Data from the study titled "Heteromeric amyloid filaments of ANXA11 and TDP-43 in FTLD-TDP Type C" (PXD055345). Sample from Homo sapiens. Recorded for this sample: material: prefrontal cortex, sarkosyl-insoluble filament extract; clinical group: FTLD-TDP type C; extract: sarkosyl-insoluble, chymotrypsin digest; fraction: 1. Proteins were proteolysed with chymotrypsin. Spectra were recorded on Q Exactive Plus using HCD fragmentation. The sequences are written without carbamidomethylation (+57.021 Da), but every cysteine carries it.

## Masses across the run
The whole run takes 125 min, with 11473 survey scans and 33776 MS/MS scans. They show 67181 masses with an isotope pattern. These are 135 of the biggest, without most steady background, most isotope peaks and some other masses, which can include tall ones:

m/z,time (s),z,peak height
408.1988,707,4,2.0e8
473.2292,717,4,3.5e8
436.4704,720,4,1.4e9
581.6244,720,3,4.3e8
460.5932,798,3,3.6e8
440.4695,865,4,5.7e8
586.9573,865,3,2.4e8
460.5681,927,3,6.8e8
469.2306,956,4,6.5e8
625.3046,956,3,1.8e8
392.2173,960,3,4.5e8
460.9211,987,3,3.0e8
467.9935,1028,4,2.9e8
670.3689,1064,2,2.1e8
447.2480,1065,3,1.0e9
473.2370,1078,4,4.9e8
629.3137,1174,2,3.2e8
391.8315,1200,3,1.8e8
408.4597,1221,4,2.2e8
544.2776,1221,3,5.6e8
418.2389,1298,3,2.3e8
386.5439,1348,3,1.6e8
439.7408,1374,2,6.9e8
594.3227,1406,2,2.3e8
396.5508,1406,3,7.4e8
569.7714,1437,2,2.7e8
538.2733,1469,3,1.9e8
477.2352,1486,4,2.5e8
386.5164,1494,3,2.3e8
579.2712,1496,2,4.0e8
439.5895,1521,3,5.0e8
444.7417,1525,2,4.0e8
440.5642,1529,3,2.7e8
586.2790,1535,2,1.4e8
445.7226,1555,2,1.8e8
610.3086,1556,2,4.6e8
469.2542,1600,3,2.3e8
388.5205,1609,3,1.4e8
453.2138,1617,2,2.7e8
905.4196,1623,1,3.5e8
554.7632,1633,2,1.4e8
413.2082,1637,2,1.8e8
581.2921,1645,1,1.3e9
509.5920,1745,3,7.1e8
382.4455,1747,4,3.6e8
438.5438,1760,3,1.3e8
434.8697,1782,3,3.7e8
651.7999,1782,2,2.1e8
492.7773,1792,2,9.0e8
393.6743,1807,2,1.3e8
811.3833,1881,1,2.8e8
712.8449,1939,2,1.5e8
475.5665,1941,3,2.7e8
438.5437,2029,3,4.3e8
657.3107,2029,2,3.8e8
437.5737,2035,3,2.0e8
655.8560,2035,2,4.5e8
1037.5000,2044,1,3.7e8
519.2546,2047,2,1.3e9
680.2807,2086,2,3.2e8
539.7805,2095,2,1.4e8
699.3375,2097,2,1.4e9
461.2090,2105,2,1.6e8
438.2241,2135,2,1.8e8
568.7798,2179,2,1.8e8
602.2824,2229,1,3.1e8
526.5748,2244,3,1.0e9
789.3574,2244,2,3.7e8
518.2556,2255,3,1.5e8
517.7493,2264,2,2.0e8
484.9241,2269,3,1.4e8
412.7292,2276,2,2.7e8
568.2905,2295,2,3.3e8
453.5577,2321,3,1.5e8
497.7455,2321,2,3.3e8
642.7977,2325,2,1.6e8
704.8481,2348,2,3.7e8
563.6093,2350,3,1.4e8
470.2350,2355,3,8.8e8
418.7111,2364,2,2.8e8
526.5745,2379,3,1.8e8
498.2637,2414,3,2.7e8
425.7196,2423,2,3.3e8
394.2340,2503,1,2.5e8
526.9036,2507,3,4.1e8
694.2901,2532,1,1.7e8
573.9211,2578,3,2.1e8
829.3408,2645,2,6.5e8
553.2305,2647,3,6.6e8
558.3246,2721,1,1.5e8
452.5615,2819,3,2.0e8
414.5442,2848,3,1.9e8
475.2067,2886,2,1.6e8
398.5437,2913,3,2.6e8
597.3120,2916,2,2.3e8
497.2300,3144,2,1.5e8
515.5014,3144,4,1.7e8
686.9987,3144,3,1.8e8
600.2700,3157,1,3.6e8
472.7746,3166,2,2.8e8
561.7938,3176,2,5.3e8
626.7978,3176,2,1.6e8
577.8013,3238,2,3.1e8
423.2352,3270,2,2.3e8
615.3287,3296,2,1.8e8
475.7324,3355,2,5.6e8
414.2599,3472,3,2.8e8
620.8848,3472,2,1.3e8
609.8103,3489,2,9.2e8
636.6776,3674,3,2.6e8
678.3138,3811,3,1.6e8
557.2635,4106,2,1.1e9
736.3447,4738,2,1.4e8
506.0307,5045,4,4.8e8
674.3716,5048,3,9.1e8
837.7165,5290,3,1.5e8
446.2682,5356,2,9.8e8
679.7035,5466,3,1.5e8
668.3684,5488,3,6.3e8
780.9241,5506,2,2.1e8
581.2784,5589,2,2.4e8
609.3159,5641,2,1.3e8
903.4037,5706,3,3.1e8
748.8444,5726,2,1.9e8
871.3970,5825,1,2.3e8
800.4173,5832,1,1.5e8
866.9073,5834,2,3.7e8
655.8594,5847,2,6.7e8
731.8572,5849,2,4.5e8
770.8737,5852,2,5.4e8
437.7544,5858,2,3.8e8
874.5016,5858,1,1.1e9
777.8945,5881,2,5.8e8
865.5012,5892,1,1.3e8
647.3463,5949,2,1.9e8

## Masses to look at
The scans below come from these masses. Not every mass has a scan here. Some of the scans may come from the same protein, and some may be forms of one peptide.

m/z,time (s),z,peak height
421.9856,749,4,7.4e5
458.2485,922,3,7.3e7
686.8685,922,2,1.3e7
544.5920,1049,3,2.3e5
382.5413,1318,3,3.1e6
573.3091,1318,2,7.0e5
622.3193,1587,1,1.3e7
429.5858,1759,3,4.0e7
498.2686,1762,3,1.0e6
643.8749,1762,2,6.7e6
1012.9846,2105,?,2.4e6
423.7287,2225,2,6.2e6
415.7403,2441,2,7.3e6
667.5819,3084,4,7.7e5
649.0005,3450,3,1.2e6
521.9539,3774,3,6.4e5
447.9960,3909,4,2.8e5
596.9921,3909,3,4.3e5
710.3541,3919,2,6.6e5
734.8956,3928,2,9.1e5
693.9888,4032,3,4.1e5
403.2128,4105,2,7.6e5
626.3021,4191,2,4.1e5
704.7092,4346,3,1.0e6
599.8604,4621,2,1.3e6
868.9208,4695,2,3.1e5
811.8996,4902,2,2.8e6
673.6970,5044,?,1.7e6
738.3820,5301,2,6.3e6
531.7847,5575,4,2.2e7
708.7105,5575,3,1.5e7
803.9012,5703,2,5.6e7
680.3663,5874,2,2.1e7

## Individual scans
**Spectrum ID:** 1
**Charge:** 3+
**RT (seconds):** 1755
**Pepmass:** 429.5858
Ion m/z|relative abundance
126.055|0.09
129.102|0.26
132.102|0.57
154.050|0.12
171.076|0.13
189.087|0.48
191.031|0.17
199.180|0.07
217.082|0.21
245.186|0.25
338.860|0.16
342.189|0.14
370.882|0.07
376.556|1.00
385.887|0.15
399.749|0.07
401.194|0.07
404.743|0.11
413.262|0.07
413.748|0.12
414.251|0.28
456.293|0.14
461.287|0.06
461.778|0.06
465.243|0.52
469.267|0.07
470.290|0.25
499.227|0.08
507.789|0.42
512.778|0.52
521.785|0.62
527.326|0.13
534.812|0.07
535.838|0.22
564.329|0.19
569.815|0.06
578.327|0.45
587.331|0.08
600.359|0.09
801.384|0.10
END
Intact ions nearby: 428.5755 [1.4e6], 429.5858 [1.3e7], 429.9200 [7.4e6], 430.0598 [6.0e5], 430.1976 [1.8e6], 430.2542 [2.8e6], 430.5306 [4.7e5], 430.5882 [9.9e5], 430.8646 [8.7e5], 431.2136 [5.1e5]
Potential peptides:
#1 SEQRKGDKILL | 0.99
Peaks accounted for:
132.102	y1
189.087	a2
217.082	b2
245.186	y2
401.194	b7++
413.262	internal QRK
465.243	b8++
512.778	b9-H2O++
521.785	b9++
527.326	y9-NH3++
535.838	y9++
569.815	b10-NH3++
578.327	b10++
600.359	y10++
801.384	b7

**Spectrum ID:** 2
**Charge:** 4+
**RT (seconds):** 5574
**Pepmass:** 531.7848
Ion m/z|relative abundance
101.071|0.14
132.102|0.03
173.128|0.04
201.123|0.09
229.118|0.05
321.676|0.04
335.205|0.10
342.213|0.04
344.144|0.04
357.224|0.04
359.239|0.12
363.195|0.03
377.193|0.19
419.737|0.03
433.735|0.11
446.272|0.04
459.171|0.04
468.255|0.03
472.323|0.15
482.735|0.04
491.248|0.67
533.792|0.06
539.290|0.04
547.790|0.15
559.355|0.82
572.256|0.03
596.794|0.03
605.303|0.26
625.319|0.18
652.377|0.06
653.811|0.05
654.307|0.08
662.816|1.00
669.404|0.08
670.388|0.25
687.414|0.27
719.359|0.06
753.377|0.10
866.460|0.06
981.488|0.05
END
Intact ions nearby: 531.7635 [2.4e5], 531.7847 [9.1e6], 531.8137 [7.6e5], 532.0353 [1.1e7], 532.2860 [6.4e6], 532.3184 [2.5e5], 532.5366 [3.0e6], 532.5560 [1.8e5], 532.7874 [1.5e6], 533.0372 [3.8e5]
Potential peptides:
#1 SPRFHQLDIDDLQSIRAL | 0.99
Peaks accounted for:
101.071	imm. Q
132.102	y1
173.128	internal SI-CO
201.123	internal SI
229.118	internal LD
335.205	y6-H2O++
342.213	y3-NH3
344.144	internal DID
357.224	internal SIR
359.239	y3
377.193	b6++
433.735	b7++
459.171	internal DIDD
472.323	y4
482.735	b8-NH3++
491.248	b8++
547.790	b9++
559.355	y5
596.794	b10-NH3++
605.303	b10++
625.319	b5
653.811	b11-H2O++
654.307	b11-NH3++
662.816	b11++
669.404	y6-H2O
670.388	y6-NH3
687.414	y6
719.359	b12++
753.377	b6
866.460	b7
981.488	b8

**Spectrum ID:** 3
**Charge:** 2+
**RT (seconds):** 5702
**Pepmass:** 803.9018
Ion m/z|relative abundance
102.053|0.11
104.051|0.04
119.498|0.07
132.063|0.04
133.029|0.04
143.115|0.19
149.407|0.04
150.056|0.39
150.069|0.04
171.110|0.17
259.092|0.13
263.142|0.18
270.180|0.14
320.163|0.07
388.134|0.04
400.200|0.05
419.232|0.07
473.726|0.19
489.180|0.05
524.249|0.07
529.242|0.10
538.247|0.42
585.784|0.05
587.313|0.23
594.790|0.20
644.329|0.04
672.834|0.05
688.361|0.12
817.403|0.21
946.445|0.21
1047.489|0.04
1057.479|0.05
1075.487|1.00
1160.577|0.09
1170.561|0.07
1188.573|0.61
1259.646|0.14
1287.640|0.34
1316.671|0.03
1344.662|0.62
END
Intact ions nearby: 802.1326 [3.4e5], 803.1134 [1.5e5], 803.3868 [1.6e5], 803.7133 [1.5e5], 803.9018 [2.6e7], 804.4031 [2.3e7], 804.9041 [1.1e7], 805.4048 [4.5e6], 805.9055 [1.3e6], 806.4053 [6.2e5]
Potential peptides:
#1 RSETITEEELVGLM | 0.99
Peaks accounted for:
104.051	imm. M
150.056	y1
259.092	internal EE
263.142	y2
270.180	internal LVG
320.163	y3
388.134	internal EEE
400.200	b7-H2O++
419.232	y4
473.726	b8++
489.180	internal TEEE
529.242	b9-H2O++
538.247	b9++
585.784	b10-H2O++
587.313	b5
594.790	b10++
644.329	b11++
672.834	b12++
688.361	b6
817.403	b7
946.445	b8
1047.489	a9
1057.479	b9-H2O
1075.487	b9
1160.577	a10
1170.561	b10-H2O
1188.573	b10
1259.646	a11
1287.640	b11
1316.671	a12
1344.662	b12

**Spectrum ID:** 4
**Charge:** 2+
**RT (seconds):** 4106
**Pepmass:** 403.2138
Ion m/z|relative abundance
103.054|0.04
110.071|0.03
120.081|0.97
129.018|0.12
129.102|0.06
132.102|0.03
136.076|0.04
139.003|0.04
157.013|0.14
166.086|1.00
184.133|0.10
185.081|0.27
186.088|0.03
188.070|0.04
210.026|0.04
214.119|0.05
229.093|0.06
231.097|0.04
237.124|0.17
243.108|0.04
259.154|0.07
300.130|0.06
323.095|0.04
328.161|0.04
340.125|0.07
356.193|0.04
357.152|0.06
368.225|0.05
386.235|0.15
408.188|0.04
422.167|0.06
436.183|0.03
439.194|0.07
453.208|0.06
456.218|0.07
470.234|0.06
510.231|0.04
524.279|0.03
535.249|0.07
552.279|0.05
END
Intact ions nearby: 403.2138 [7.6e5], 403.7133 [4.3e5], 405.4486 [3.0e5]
Potential peptides:
#1 VNNAAVAF | 0.60
#2 NVNQIAF | 0.10
#3 VNNAGIAF | 0.10
The fragments do not clearly separate these candidates.
Peaks accounted for (first sequence):
120.081	imm. F
166.086	y1
186.088	internal NA
214.119	b2
229.093	internal NN
237.124	y2
300.130	internal NNA
328.161	b3
356.193	internal NAAV
453.208	b5-NH3
470.234	b5
552.279	b6-NH3

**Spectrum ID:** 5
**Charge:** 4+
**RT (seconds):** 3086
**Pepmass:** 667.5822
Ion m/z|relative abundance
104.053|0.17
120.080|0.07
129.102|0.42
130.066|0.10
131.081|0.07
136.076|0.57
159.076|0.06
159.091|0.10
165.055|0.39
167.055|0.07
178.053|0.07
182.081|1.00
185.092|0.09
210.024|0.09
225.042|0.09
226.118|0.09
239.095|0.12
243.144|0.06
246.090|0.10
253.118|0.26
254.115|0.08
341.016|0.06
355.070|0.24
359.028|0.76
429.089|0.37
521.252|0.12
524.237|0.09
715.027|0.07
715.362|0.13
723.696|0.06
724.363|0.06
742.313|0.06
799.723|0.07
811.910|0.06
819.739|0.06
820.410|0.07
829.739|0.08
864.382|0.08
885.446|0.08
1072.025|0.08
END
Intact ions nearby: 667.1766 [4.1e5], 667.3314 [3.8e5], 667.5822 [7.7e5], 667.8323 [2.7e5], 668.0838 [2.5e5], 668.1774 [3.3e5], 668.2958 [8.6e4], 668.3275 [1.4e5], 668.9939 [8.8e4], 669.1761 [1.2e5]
Potential peptides:
#1 MNKFVEDTKKGVHQKEGWPSSAY picked at isotope +1 | 0.90
Peaks accounted for:
104.053	imm. M
120.080	imm. F
131.081	internal SA-CO
136.076	imm. Y
159.076	internal SA
159.091	imm. W
182.081	y1
185.092	internal PS
243.144	internal NK
246.090	b2
253.118	y2
521.252	b4
524.237	y5
715.027	b18+++
715.362	b18+++ M+1
864.382	b7
1072.025	b18++

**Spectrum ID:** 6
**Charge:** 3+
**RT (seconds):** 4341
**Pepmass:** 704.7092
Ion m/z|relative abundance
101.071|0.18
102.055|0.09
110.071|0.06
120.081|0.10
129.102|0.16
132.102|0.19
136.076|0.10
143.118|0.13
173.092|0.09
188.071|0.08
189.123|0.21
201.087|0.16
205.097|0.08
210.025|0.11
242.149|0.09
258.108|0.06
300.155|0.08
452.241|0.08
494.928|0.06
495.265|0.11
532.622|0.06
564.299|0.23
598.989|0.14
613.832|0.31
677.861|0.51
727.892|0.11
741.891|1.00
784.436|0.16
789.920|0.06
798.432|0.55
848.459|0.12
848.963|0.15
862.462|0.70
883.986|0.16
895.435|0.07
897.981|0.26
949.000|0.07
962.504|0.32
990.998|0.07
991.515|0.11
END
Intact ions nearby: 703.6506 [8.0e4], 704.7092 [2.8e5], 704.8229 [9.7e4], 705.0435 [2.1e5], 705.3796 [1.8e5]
Potential peptides:
#1 TARDVTRGQAAVQQLQAEGL | 0.98
Peaks accounted for:
101.071	imm. Q
102.055	imm. E
132.102	y1
173.092	b2
189.123	y2
201.087	internal AE
242.149	internal QL
258.108	internal AEG
300.155	y3-H2O
564.299	b11++
613.832	b12++
677.861	b13++
741.891	b14++
789.920	b15-NH3++
798.432	b15++
862.462	b16++
897.981	b17++
962.504	b18++

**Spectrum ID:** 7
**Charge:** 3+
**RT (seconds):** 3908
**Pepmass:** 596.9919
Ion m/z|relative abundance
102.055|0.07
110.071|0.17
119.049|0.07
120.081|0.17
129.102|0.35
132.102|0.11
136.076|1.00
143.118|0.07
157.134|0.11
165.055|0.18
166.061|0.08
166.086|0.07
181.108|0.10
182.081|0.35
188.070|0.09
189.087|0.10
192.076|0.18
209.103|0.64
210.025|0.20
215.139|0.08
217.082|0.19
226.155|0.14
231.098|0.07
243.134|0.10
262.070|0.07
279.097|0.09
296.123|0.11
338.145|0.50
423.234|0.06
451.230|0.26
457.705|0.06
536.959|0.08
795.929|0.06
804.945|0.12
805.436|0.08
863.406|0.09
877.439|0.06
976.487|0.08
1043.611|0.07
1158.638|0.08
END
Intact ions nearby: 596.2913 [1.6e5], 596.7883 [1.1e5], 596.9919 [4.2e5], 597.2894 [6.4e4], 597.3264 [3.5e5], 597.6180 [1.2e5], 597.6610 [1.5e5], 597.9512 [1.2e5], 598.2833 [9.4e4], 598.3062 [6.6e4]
Potential peptides:
#1 AHELPKYGVKVGLTNY | 0.90
Peaks accounted for:
102.055	imm. E
110.071	imm. H
136.076	imm. Y
181.108	a2
182.081	y1
209.103	b2
215.139	internal LT
226.155	internal PK
243.134	internal EL
279.097	y2-NH3
296.123	y2
338.145	b3
423.234	a4
451.230	b4
795.929	b15-NH3++

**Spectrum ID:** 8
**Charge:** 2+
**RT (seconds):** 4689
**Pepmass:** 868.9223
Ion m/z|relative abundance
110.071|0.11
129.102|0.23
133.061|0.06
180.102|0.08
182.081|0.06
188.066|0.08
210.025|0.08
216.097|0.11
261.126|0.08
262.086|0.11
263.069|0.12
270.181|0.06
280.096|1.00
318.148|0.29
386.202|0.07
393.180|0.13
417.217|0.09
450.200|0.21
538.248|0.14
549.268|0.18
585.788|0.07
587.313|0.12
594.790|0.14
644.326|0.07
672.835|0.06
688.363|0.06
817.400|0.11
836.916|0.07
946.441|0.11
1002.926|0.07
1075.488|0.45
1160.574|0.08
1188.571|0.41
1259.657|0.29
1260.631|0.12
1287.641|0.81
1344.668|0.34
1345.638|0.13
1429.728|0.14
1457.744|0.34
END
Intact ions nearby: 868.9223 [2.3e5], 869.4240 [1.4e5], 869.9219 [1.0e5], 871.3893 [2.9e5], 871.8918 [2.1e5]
Relative to scan 3, the neutral mass is about 130.04 Da heavier. The peaks in common include scan 3's b9, b9++, b10, b10++, b11, b11++, b12 and b12++. Moved by the same mass: scan 3's y1 to 280.096 (y2 here), y2 to 393.180 (y3 here), y3 to 450.200 (y4 here), y4 to 549.268 (y5 here).
Potential peptides:
#1 RSETITEEELVGLM(ox)N | 0.99
Peaks accounted for:
133.061	y1
216.097	y2-CH4SO
261.126	internal LM(ox)
262.086	y2-H2O
263.069	y2-NH3
270.181	internal LVG
280.096	y2
318.148	internal GLM(ox)
386.202	y4-CH4SO
393.180	y3
417.217	internal VGLM(ox)
450.200	y4
538.248	b9++
549.268	y5
585.788	b10-H2O++
587.313	b5
594.790	b10++
644.326	b11++
672.835	b12++
688.363	b6
817.400	b7
836.916	p-CH4SO++
946.441	b8
1075.488	b9
1160.574	a10
1188.571	b10
1287.641	b11
1344.668	b12
1457.744	b13

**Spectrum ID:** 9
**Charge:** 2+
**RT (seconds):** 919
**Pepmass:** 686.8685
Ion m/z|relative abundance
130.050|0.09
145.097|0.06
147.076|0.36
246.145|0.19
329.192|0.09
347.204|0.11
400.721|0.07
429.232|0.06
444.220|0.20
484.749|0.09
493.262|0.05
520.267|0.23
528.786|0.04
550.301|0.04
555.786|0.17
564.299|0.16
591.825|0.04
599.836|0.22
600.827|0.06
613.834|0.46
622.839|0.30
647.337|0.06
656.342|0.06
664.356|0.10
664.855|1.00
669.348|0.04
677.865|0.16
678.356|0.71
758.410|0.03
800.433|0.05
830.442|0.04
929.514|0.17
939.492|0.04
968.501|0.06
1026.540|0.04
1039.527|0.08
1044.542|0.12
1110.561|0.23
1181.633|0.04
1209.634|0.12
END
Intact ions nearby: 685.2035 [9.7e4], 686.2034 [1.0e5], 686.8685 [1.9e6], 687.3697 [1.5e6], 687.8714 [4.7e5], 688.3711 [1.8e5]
Potential peptides:
#1 TARDVTRGQAAVQ | 0.99
Peaks accounted for:
130.050	y1-NH3
145.097	a2
147.076	y1
246.145	y2
329.192	b3
400.721	b7++
429.232	b8++
444.220	b4
484.749	b9-NH3++
493.262	b9++
520.267	b10-NH3++
528.786	b10++
555.786	b11-NH3++
564.299	b11++
591.825	y11-H2O++
600.827	y11++
613.834	b12++
677.865	p-H2O++
678.356	p-NH3++
800.433	b7
830.442	y8
929.514	y9
1026.540	y10-H2O
1039.527	b10-NH3
1044.542	y10
1110.561	b11-NH3
1209.634	b12-NH3

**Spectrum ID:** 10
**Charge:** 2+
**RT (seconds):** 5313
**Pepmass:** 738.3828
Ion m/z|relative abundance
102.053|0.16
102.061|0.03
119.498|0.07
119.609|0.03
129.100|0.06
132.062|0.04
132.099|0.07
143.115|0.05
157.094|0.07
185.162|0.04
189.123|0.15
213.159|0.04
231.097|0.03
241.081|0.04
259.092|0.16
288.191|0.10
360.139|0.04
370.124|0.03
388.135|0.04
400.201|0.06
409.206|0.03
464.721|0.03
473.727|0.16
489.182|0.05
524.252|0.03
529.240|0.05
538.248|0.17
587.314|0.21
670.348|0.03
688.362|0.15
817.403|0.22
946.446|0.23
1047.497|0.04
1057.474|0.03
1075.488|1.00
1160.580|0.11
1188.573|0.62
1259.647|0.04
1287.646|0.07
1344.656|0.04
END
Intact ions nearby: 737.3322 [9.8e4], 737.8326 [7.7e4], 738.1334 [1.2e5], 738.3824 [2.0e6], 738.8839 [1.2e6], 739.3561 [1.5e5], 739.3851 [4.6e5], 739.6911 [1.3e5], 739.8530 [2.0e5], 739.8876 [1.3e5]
Compared with scan 3, this peptide measures about 131.04 Da lighter. Shared peaks include that scan's b7, b8, b8++, b9, b9++, b10, b11 and b12. Shifted by that mass: scan 3's y2 to 132.099 (y1 here), y3 to 189.123 (y2 here), y4 to 288.191 (y3 here).
Potential peptides:
#1 RSETITEEELVGL | 0.99
Peaks accounted for:
132.099	y1
189.123	y2
213.159	internal LV
231.097	internal ET
241.081	internal EE-H2O
259.092	internal EE
288.191	y3
360.139	internal TEE
370.124	internal EEE-H2O
388.135	internal EEE
400.201	b7-H2O++
409.206	b7++
464.721	b8-H2O++
473.727	b8++
489.182	internal TEEE
529.240	b9-H2O++
538.248	b9++
587.314	b5
670.348	b6-H2O
688.362	b6
817.403	b7
946.446	b8
1047.497	a9
1057.474	b9-H2O
1075.488	b9
1160.580	a10
1188.573	b10
1259.647	a11
1287.646	b11
1344.656	b12

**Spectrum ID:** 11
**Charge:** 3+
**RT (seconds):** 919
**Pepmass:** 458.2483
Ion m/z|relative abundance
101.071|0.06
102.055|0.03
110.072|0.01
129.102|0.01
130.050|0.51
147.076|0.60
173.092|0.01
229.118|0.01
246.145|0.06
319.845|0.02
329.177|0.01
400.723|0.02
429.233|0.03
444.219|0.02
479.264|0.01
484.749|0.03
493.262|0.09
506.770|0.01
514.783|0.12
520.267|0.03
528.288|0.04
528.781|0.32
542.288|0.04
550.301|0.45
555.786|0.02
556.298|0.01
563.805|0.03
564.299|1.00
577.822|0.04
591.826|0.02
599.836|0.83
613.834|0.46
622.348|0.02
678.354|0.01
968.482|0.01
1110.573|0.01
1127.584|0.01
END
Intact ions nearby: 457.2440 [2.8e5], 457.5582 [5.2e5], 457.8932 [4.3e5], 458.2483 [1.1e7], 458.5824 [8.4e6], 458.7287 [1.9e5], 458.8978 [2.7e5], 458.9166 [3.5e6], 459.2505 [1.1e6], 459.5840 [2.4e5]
The same neutral mass as scan 9, at another charge and at about the same time. The peaks in common include scan 9's b7++, b8++, b9++, b10++, b11++, b12++, y1 and y2.
Potential peptides:
#1 TARDVTRGQAAVQ | 0.99
Peaks accounted for:
101.071	imm. Q
130.050	y1-NH3
147.076	y1
173.092	b2
229.118	y2-NH3
246.145	y2
400.723	b7++
429.233	b8++
444.219	b4
484.749	b9-NH3++
493.262	b9++
520.267	b10-NH3++
528.781	b10++
555.786	b11-NH3++
564.299	b11++
613.834	b12++
968.482	b9-NH3
1110.573	b11-NH3
1127.584	b11

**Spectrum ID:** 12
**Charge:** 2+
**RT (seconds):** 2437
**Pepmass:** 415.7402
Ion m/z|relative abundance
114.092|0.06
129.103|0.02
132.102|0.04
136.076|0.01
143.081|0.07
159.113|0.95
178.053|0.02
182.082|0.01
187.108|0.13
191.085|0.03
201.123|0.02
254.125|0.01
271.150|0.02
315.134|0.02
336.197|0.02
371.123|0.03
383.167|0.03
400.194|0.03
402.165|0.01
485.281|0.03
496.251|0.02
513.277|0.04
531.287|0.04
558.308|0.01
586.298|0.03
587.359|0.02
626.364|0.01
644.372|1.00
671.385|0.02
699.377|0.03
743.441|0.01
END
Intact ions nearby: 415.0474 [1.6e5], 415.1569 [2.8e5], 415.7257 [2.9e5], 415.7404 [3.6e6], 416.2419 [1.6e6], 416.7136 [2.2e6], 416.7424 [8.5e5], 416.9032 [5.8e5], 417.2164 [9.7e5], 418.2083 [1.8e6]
Potential peptides:
#1 SVGGREIL | 0.98
Peaks accounted for:
114.092	y1-H2O
132.102	y1
159.113	a2
187.108	b2
271.150	internal GGR
400.194	internal GGRE
586.298	b6
626.364	y6-H2O
644.372	y6
671.385	a7
699.377	b7
743.441	y7

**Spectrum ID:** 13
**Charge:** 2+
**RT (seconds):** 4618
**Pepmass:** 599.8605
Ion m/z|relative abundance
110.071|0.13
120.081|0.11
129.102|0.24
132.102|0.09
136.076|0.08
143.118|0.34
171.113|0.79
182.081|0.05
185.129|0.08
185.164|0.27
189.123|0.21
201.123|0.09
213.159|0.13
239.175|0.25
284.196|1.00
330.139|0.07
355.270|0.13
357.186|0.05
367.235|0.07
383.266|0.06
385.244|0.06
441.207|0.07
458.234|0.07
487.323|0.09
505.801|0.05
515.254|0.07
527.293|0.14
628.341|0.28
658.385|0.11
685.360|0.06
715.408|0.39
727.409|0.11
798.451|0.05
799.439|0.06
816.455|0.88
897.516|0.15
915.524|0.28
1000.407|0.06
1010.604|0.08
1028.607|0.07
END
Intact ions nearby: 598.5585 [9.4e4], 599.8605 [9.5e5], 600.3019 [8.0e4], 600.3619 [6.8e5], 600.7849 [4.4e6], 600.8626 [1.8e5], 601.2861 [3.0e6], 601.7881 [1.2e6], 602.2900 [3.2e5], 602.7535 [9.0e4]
Potential peptides:
#1 VALVTGGNKGIGL | 0.99
Peaks accounted for:
132.102	y1
143.118	a2
171.113	b2
185.129	internal AL
185.164	internal LV-CO
189.123	y2
201.123	internal VT
213.159	internal LV
284.196	b3
330.139	internal TGGN
355.270	a4
357.186	internal GGNK
383.266	b4
385.244	internal ALVT
487.323	y5
505.801	b11++
658.385	y7
715.408	y8
798.451	y9-H2O
816.455	y9
897.516	b10
915.524	y10
1010.604	b11
1028.607	y11

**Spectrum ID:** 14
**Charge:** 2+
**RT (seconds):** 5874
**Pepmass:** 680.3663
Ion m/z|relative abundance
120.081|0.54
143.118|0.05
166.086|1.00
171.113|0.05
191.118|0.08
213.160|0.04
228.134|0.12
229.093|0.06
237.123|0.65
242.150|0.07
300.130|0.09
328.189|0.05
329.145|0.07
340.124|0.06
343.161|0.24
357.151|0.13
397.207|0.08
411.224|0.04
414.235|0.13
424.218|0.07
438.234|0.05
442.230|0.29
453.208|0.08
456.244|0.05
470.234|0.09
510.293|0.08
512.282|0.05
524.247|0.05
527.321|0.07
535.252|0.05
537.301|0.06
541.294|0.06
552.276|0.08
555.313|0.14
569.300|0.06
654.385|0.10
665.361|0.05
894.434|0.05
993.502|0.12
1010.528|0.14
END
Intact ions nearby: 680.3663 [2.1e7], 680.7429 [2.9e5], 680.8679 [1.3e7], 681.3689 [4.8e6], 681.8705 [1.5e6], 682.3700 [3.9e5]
Potential peptides:
#1 GGLDVLVNNAGIAF | 0.99
Peaks accounted for:
120.081	imm. F
143.118	internal GL-CO
166.086	y1
171.113	internal GL
213.160	internal VL
228.134	b3
229.093	internal NN
237.123	y2
242.150	internal AGI
300.130	internal NNA
328.189	internal LDV
343.161	b4
357.151	internal NNAG
414.235	a5
424.218	b5-H2O
442.230	b5
527.321	a6
537.301	b6-H2O
555.313	b6
654.385	b7
993.502	b11-NH3
1010.528	b11

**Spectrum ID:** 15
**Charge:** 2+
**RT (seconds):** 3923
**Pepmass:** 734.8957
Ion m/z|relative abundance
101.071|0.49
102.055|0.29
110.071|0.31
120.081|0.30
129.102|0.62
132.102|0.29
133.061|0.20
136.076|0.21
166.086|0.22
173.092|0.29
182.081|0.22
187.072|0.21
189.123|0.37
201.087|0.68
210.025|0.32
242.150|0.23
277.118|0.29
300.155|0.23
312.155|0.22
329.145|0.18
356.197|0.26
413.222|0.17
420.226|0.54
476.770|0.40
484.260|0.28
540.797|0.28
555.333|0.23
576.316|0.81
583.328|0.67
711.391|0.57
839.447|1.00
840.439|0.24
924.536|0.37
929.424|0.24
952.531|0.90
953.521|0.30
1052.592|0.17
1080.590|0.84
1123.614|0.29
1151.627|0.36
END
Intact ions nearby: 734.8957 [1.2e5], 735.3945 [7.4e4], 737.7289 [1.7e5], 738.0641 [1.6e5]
Relative to scan 6, the neutral mass is about 643.33 Da lighter. Shared peaks include scan 6's y1 and y2. Shifted by that mass, divided by the ion's charge: scan 6's b13++ to 356.197 (b7++ here), b14++ to 420.226 (b8++ here), b15++ to 476.770 (b9++ here), b16++ to 540.797 (b10++ here), b17++ to 576.316 (b11++ here).
Potential peptides:
#1 RGQAAVQQLQAEGL | 0.99
Peaks accounted for:
101.071	imm. Q
102.055	imm. E
132.102	y1
173.092	internal AE-CO
187.072	internal EG
189.123	y2
201.087	internal AE
242.150	internal QL
300.155	y3-H2O
329.145	internal QAE
356.197	b7++
413.222	b4
420.226	b8++
476.770	b9++
484.260	b5
540.797	b10++
555.333	a6
576.316	b11++
583.328	b6
711.391	b7
839.447	b8
924.536	a9
952.531	b9
1052.592	a10
1080.590	b10
1151.627	b11

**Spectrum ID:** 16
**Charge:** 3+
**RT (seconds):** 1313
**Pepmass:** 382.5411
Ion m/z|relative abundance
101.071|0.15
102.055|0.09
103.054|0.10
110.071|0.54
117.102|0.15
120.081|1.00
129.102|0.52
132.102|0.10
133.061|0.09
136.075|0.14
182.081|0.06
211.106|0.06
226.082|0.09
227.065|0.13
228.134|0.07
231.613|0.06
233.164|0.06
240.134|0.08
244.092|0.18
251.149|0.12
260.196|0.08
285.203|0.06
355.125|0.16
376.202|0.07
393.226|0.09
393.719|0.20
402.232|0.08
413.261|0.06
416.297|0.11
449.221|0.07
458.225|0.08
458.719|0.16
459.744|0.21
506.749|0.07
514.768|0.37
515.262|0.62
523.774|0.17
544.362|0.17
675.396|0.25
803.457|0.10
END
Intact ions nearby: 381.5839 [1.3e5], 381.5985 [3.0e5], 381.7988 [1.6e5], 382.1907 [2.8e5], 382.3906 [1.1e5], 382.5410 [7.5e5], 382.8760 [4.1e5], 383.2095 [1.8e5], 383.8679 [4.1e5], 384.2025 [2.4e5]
Potential peptides:
#1 VQDQMQRKL | 0.99
Peaks accounted for:
101.071	imm. Q
132.102	y1
211.106	b2-NH3
228.134	b2
260.196	y2
393.719	y6-NH3++
402.232	y6++
413.261	internal QRK
416.297	y3
459.744	y7++
514.768	y8-H2O++
515.262	y8-NH3++
523.774	y8++
544.362	y4
675.396	y5
803.457	y6

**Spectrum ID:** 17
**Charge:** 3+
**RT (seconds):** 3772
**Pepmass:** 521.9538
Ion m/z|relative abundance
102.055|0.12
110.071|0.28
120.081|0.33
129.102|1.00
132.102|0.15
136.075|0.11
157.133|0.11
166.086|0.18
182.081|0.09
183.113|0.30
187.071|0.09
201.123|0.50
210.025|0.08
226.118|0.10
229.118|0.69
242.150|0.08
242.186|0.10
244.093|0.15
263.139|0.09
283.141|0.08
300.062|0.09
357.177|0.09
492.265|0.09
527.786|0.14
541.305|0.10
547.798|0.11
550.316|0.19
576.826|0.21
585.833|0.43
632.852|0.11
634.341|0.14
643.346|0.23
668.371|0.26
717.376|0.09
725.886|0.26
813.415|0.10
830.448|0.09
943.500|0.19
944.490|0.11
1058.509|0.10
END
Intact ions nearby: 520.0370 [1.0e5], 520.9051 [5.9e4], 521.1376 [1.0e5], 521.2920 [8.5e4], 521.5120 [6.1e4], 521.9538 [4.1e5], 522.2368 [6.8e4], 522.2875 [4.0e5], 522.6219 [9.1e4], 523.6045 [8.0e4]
Potential peptides:
#1 LDAGLARTTTGNKVF | 0.99
Peaks accounted for:
120.081	imm. F
166.086	y1
201.123	a2
229.118	b2
242.150	internal AGL
244.093	internal DAG
357.177	b4
492.265	b10-NH3++
547.798	y10++
632.852	y12++
668.371	y13++
717.376	y14-NH3++
725.886	y14++

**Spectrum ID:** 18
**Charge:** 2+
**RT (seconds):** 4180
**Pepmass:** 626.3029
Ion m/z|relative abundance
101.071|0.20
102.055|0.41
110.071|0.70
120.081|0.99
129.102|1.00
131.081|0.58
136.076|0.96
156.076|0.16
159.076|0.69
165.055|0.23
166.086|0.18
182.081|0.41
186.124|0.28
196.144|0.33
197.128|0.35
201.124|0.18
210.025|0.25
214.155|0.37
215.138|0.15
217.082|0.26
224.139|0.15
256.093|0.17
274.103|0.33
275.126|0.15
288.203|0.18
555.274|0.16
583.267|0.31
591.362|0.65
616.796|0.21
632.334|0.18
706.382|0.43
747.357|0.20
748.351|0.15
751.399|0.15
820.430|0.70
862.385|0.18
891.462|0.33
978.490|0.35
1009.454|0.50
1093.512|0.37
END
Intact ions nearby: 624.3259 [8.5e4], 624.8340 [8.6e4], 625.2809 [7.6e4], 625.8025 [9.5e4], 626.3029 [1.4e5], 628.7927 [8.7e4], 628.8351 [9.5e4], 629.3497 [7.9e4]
Potential peptides:
#1 SADSANDGFVRL | 0.99
Peaks accounted for:
120.081	imm. F
131.081	a2
159.076	b2
256.093	b3-H2O
274.103	b3
288.203	y2
591.362	y5
706.382	y6
820.430	y7
891.462	y8
978.490	y9
1093.512	y10

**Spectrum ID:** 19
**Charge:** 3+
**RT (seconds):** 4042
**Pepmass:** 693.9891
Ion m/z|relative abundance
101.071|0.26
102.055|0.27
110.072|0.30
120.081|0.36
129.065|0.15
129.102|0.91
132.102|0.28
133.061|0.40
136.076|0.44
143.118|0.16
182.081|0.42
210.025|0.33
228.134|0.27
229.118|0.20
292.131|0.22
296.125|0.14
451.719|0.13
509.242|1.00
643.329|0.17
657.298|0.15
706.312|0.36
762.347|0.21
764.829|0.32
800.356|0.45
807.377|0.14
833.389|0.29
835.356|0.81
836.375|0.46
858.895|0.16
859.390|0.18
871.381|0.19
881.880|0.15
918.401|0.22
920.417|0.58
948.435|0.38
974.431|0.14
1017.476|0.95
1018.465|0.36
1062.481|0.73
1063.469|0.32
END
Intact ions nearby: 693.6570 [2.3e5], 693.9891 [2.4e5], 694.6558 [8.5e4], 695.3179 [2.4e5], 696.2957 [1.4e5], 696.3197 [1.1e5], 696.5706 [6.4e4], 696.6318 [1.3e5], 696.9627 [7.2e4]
Potential peptides:
#1 TGREFDELNPSAQRDACL picked at isotope +1 | 0.99
Peaks accounted for:
101.071	imm. Q
102.055	imm. E
120.081	imm. F
132.102	y1
228.134	internal LN
292.131	y2
509.242	y9++
706.312	b6
762.347	y6
833.389	y7
835.356	b7
858.895	b15++
859.390	b15++ M+1
920.417	y8
948.435	b8
974.431	b17++
1017.476	y9
1062.481	b9

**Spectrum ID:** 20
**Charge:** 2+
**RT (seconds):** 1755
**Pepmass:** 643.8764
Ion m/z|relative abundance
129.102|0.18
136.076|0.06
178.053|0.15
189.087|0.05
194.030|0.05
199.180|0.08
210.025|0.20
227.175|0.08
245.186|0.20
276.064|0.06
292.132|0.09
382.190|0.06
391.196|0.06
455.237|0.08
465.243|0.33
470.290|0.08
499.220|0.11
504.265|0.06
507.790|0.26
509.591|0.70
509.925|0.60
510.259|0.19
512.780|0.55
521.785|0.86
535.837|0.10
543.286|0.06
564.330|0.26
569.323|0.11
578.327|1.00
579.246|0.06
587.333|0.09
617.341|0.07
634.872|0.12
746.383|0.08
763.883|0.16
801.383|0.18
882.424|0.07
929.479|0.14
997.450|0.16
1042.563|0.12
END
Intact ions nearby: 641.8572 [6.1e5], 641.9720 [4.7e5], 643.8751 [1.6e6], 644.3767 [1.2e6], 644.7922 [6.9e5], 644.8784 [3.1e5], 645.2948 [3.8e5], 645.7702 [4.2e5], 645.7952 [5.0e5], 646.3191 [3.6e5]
Same neutral mass as scan 1, in a different charge state and at about the same time. Shared peaks include that scan's b7, b8++, b9++, b10++, y2 and y9++.
Potential peptides:
#1 SEQRKGDKILL | 0.99
Peaks accounted for:
189.087	a2
227.175	y2-H2O
245.186	y2
465.243	b8++
512.780	b9-H2O++
521.785	b9++
535.837	y9++
569.323	b10-H2O++
578.327	b10++
634.872	p-H2O++
801.383	b7
929.479	b8
1042.563	b9

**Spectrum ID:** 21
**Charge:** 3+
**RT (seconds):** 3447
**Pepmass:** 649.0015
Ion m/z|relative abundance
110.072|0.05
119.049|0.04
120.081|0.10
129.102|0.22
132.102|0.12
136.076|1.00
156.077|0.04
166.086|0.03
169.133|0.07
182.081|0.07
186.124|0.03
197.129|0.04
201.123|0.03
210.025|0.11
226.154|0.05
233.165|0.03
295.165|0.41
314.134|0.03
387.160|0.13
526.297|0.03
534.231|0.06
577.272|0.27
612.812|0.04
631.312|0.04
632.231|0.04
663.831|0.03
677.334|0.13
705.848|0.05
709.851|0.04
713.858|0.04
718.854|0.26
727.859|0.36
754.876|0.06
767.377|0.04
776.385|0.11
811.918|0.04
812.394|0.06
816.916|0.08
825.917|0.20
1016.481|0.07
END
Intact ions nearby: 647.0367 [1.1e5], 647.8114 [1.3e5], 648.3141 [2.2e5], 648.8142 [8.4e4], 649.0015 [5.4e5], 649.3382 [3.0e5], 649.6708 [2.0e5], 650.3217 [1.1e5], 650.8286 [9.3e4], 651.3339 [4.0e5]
Potential peptides:
#1 AGPKATKSPEEGAETPVYL | 0.90
Peaks accounted for:
132.102	y1
136.076	imm. Y
169.133	internal PV-CO
197.129	internal PV
226.154	internal PK
295.165	y2
314.134	internal SPE
526.297	b6
612.812	b13++
677.334	b14++
718.854	b15-H2O++
727.859	b15++
767.377	b16-H2O++
776.385	b16++
816.916	b17-H2O++
825.917	b17++

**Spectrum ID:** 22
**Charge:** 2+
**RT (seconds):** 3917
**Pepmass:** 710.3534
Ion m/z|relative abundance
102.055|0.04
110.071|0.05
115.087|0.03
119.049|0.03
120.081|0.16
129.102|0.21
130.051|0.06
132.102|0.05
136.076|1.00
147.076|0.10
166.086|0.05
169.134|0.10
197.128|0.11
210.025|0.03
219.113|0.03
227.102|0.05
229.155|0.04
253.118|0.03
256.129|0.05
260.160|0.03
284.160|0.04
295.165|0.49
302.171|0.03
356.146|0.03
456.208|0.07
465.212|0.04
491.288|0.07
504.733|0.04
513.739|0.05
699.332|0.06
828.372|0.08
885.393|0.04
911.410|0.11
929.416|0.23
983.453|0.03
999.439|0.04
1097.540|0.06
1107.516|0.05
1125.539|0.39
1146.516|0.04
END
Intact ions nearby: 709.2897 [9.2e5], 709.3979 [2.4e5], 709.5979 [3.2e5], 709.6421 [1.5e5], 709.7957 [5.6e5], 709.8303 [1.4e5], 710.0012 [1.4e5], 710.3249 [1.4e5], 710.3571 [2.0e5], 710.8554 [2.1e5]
Against scan 21, the neutral mass is about 525.29 Da lighter. Recurring here: that scan's y1 and y2. Moved by the same mass, divided by the ion's charge: scan 21's b15++ to 465.212 (b9++ here), b16++ to 513.739 (b10++ here).
Potential peptides:
#1 KSPEEGAETPVYL | 0.99
Peaks accounted for:
102.055	imm. E
132.102	y1
136.076	imm. Y
169.134	internal PV-CO
197.128	internal PV
227.102	internal PE
295.165	y2
356.146	internal PEE
456.208	b9-H2O++
465.212	b9++
491.288	y4
504.733	b10-H2O++
513.739	b10++
699.332	b7
828.372	b8
911.410	b9-H2O
929.416	b9
1097.540	a11
1107.516	y10
1125.539	b11

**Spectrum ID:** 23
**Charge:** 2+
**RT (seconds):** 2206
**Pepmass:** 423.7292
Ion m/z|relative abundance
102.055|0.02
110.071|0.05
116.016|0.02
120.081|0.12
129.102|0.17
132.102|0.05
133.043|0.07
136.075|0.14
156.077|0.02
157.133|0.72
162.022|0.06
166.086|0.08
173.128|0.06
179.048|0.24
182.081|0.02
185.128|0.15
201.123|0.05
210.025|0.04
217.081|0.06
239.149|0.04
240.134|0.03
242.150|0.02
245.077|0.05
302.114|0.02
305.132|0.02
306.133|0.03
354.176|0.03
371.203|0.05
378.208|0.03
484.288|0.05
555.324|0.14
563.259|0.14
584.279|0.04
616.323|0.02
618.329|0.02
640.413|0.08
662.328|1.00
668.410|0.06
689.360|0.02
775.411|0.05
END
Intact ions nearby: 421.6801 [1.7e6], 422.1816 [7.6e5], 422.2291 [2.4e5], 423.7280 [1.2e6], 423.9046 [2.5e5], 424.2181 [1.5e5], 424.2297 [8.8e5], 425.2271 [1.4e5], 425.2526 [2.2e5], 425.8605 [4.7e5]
Potential peptides:
#1 AIVRDLC | 0.99
Peaks accounted for:
133.043	imm. C(cam)
157.133	a2
179.048	y1
185.128	b2
371.203	internal VRD
484.288	internal IVRD
555.324	b5
563.259	y4
640.413	a6
662.328	y5
668.410	b6
775.411	y6

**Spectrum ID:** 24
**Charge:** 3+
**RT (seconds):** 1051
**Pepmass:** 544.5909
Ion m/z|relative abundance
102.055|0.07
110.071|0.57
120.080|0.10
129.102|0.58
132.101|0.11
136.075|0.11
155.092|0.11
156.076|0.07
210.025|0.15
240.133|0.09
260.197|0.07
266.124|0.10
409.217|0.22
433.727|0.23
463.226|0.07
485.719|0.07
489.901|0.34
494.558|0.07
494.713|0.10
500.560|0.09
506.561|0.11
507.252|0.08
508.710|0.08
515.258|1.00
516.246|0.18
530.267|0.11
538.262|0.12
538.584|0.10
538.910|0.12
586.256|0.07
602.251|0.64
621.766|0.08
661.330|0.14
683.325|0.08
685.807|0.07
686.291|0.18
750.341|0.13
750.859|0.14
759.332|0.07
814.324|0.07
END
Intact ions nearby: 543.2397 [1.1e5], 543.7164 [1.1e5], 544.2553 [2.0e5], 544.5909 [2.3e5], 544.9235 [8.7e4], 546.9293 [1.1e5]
Potential peptides:
#1 NESRDPDRPPERY picked at isotope +1 | 0.90
Peaks accounted for:
102.055	imm. E
136.075	imm. Y
409.217	y6++
463.226	y11+++
485.719	b8++
515.258	y8++
538.584	p-NH3+++
602.251	b5
661.330	y5
750.341	y12-NH3++
814.324	b7

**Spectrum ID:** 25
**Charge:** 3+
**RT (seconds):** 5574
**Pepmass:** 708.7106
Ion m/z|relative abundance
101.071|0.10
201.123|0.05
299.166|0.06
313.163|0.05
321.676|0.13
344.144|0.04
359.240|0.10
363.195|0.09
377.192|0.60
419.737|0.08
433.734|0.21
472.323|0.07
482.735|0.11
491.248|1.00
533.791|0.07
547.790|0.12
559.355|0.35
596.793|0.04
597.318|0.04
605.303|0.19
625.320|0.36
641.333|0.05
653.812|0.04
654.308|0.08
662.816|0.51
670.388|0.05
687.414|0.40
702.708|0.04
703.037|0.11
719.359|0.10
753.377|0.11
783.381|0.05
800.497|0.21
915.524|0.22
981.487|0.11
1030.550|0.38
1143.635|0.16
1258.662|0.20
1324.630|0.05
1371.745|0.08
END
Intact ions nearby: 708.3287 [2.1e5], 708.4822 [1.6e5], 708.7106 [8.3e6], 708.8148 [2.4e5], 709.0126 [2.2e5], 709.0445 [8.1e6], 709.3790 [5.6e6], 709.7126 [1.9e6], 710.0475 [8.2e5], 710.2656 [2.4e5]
Same neutral mass as scan 2, in a different charge state and at about the same time. The peaks in common include scan 2's b9++, b10++, b11++, b12++, y3, y4, y5 and y6.
Potential peptides:
#1 SPRFHQLDIDDLQSIRAL | 0.99
Peaks accounted for:
101.071	imm. Q
201.123	internal SI
313.163	b5++
344.144	internal DID
359.240	y3
377.192	b6++
433.734	b7++
472.323	y4
482.735	b8-NH3++
491.248	b8++
547.790	b9++
559.355	y5
596.793	b10-NH3++
605.303	b10++
625.320	b5
653.812	b11-H2O++
654.308	b11-NH3++
662.816	b11++
670.388	y6-NH3
687.414	y6
702.708	p-H2O+++
703.037	p-NH3+++
719.359	b12++
753.377	b6
783.381	b13++
800.497	y7
915.524	y8
981.487	b8
1030.550	y9
1143.635	y10
1258.662	y11
1324.630	b11
1371.745	y12

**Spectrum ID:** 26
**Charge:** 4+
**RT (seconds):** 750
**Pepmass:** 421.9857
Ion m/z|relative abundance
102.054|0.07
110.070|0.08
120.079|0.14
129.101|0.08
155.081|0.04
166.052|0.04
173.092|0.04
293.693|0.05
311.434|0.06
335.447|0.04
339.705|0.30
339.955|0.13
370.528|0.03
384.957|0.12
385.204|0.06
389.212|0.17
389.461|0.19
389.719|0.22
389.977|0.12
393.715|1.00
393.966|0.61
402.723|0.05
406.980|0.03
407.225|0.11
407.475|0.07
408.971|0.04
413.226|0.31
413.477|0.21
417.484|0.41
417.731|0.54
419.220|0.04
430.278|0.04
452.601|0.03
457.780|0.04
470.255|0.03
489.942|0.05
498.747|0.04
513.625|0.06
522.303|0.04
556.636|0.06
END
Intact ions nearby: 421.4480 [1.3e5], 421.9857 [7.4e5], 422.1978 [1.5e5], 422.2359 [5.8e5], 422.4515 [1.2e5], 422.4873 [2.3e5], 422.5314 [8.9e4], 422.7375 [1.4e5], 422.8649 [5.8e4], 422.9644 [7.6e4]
Potential peptides:
#1 EAERREKAERAARL | 0.90
Peaks accounted for:
102.054	a1
173.092	a2
293.693	y5++
339.705	y11++++
339.955	y11++++ M+1
417.484	p-H2O++++
417.731	p-NH3++++
419.220	b10+++
430.278	y4
452.601	y11+++
457.780	y8++
522.303	y9++

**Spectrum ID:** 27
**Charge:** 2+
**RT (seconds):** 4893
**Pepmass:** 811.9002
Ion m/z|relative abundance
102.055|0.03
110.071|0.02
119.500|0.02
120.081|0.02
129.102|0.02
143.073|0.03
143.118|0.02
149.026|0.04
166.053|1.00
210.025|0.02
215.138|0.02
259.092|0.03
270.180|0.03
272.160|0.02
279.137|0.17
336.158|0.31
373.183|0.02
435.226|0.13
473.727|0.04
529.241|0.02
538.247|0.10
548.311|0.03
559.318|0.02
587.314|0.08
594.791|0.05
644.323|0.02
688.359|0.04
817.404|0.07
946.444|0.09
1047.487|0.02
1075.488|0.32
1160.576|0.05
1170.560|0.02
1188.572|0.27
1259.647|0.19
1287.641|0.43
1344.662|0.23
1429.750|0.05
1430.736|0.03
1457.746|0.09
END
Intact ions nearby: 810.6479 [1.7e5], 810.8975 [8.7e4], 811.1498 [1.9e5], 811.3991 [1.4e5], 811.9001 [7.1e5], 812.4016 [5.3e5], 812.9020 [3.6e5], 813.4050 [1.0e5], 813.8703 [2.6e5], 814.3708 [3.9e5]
Compared with scan 3, the neutral mass is about 16.00 Da heavier. Recurring here: that scan's b8++, b9, b9++, b10, b10++, b11, b11++ and b12. Shifted by that mass: that scan's y1 to 166.053, y2 to 279.137, y3 to 336.158, y4 to 435.226.
Potential peptides:
#1 RSETITEEELVGLM(ox) | 0.99
Peaks accounted for:
102.055	imm. E
166.053	y1
215.138	y2-CH4SO
259.092	internal EE
270.180	internal LVG
272.160	y3-CH4SO
279.137	y2
336.158	y3
373.183	b3
435.226	y4
473.727	b8++
529.241	b9-H2O++
538.247	b9++
548.311	y5
559.318	a5
587.314	b5
594.791	b10++
644.323	b11++
688.359	b6
817.404	b7
946.444	b8
1047.487	a9
1075.488	b9
1160.576	a10
1170.560	b10-H2O
1188.572	b10
1259.647	a11
1287.641	b11
1344.662	b12
1429.750	a13
1457.746	b13

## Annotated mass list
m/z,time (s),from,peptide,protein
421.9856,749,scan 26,EAERREKAERAARL,NUDC
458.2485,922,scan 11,TARDVTRGQAAVQ,CBR1
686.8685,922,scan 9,TARDVTRGQAAVQ,CBR1
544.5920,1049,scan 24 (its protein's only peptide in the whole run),NESRDPDRPPERY picked at isotope +1,KCTD12 (rests on one peptide)
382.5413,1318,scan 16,VQDQMQRKL,NUDCD2
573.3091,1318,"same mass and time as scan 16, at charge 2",VQDQMQRKL,NUDCD2
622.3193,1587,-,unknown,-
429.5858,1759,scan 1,SEQRKGDKILL,CBR1
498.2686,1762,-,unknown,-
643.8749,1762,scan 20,SEQRKGDKILL,CBR1
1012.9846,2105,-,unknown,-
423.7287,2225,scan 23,AIVRDLC,CBR1
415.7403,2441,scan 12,SVGGREIL,NUDCD2
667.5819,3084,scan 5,MNKFVEDTKKGVHQKEGWPSSAY picked at isotope +1,CBR1
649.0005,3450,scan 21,AGPKATKSPEEGAETPVYL,CBR1
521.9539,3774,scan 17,LDAGLARTTTGNKVF,RPL5
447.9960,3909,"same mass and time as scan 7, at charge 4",AHELPKYGVKVGLTNY,RPL5
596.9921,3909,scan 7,AHELPKYGVKVGLTNY,RPL5
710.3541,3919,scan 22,KSPEEGAETPVYL,CBR1
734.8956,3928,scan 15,RGQAAVQQLQAEGL,CBR1 (or a close relative)
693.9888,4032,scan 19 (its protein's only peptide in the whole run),TGREFDELNPSAQRDACL picked at isotope +1,ATP2A2 (rests on one peptide)
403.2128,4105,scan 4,VNNAAVAF (uncertain),-
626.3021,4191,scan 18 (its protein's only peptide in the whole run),SADSANDGFVRL,HNRNPF (rests on one peptide)
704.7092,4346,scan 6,TARDVTRGQAAVQQLQAEGL,CBR1
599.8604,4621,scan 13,VALVTGGNKGIGL,CBR1
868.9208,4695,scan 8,RSETITEEELVGLM(ox)N,CBR1
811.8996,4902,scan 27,RSETITEEELVGLM(ox),CBR1
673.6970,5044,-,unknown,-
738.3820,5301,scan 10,RSETITEEELVGL,CBR1
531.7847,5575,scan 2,SPRFHQLDIDDLQSIRAL,CBR1 (or a close relative)
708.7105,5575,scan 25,SPRFHQLDIDDLQSIRAL,CBR1 (or a close relative)
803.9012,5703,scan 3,RSETITEEELVGLM,CBR1
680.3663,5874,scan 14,GGLDVLVNNAGIAF,CBR1

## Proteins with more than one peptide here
- Scans 1, 2, 3, 5, 6, 8, 9, 10, 11, 13, 14, 15, 20, 21, 22, 23, 25 and 27: 14 peptides of Carbonyl reductase [NADPH] 1 (CBR1, P16152). These scans cover residues 7-26, 36-73, 82-95, 159-194, 213-223 and 236-254 of its 277 residues. 2 of the peptides could also come from a close relative.
- Scans 7 and 17: 2 peptides of Large ribosomal subunit protein uL18 (RPL5, P46777). These scans cover residues 80-95 and 146-160 of its 297 residues.
- Scans 12 and 16: 2 peptides of NudC domain-containing protein 2 (NUDCD2, Q8WVJ2). These scans cover residues 55-62 and 114-122 of its 157 residues.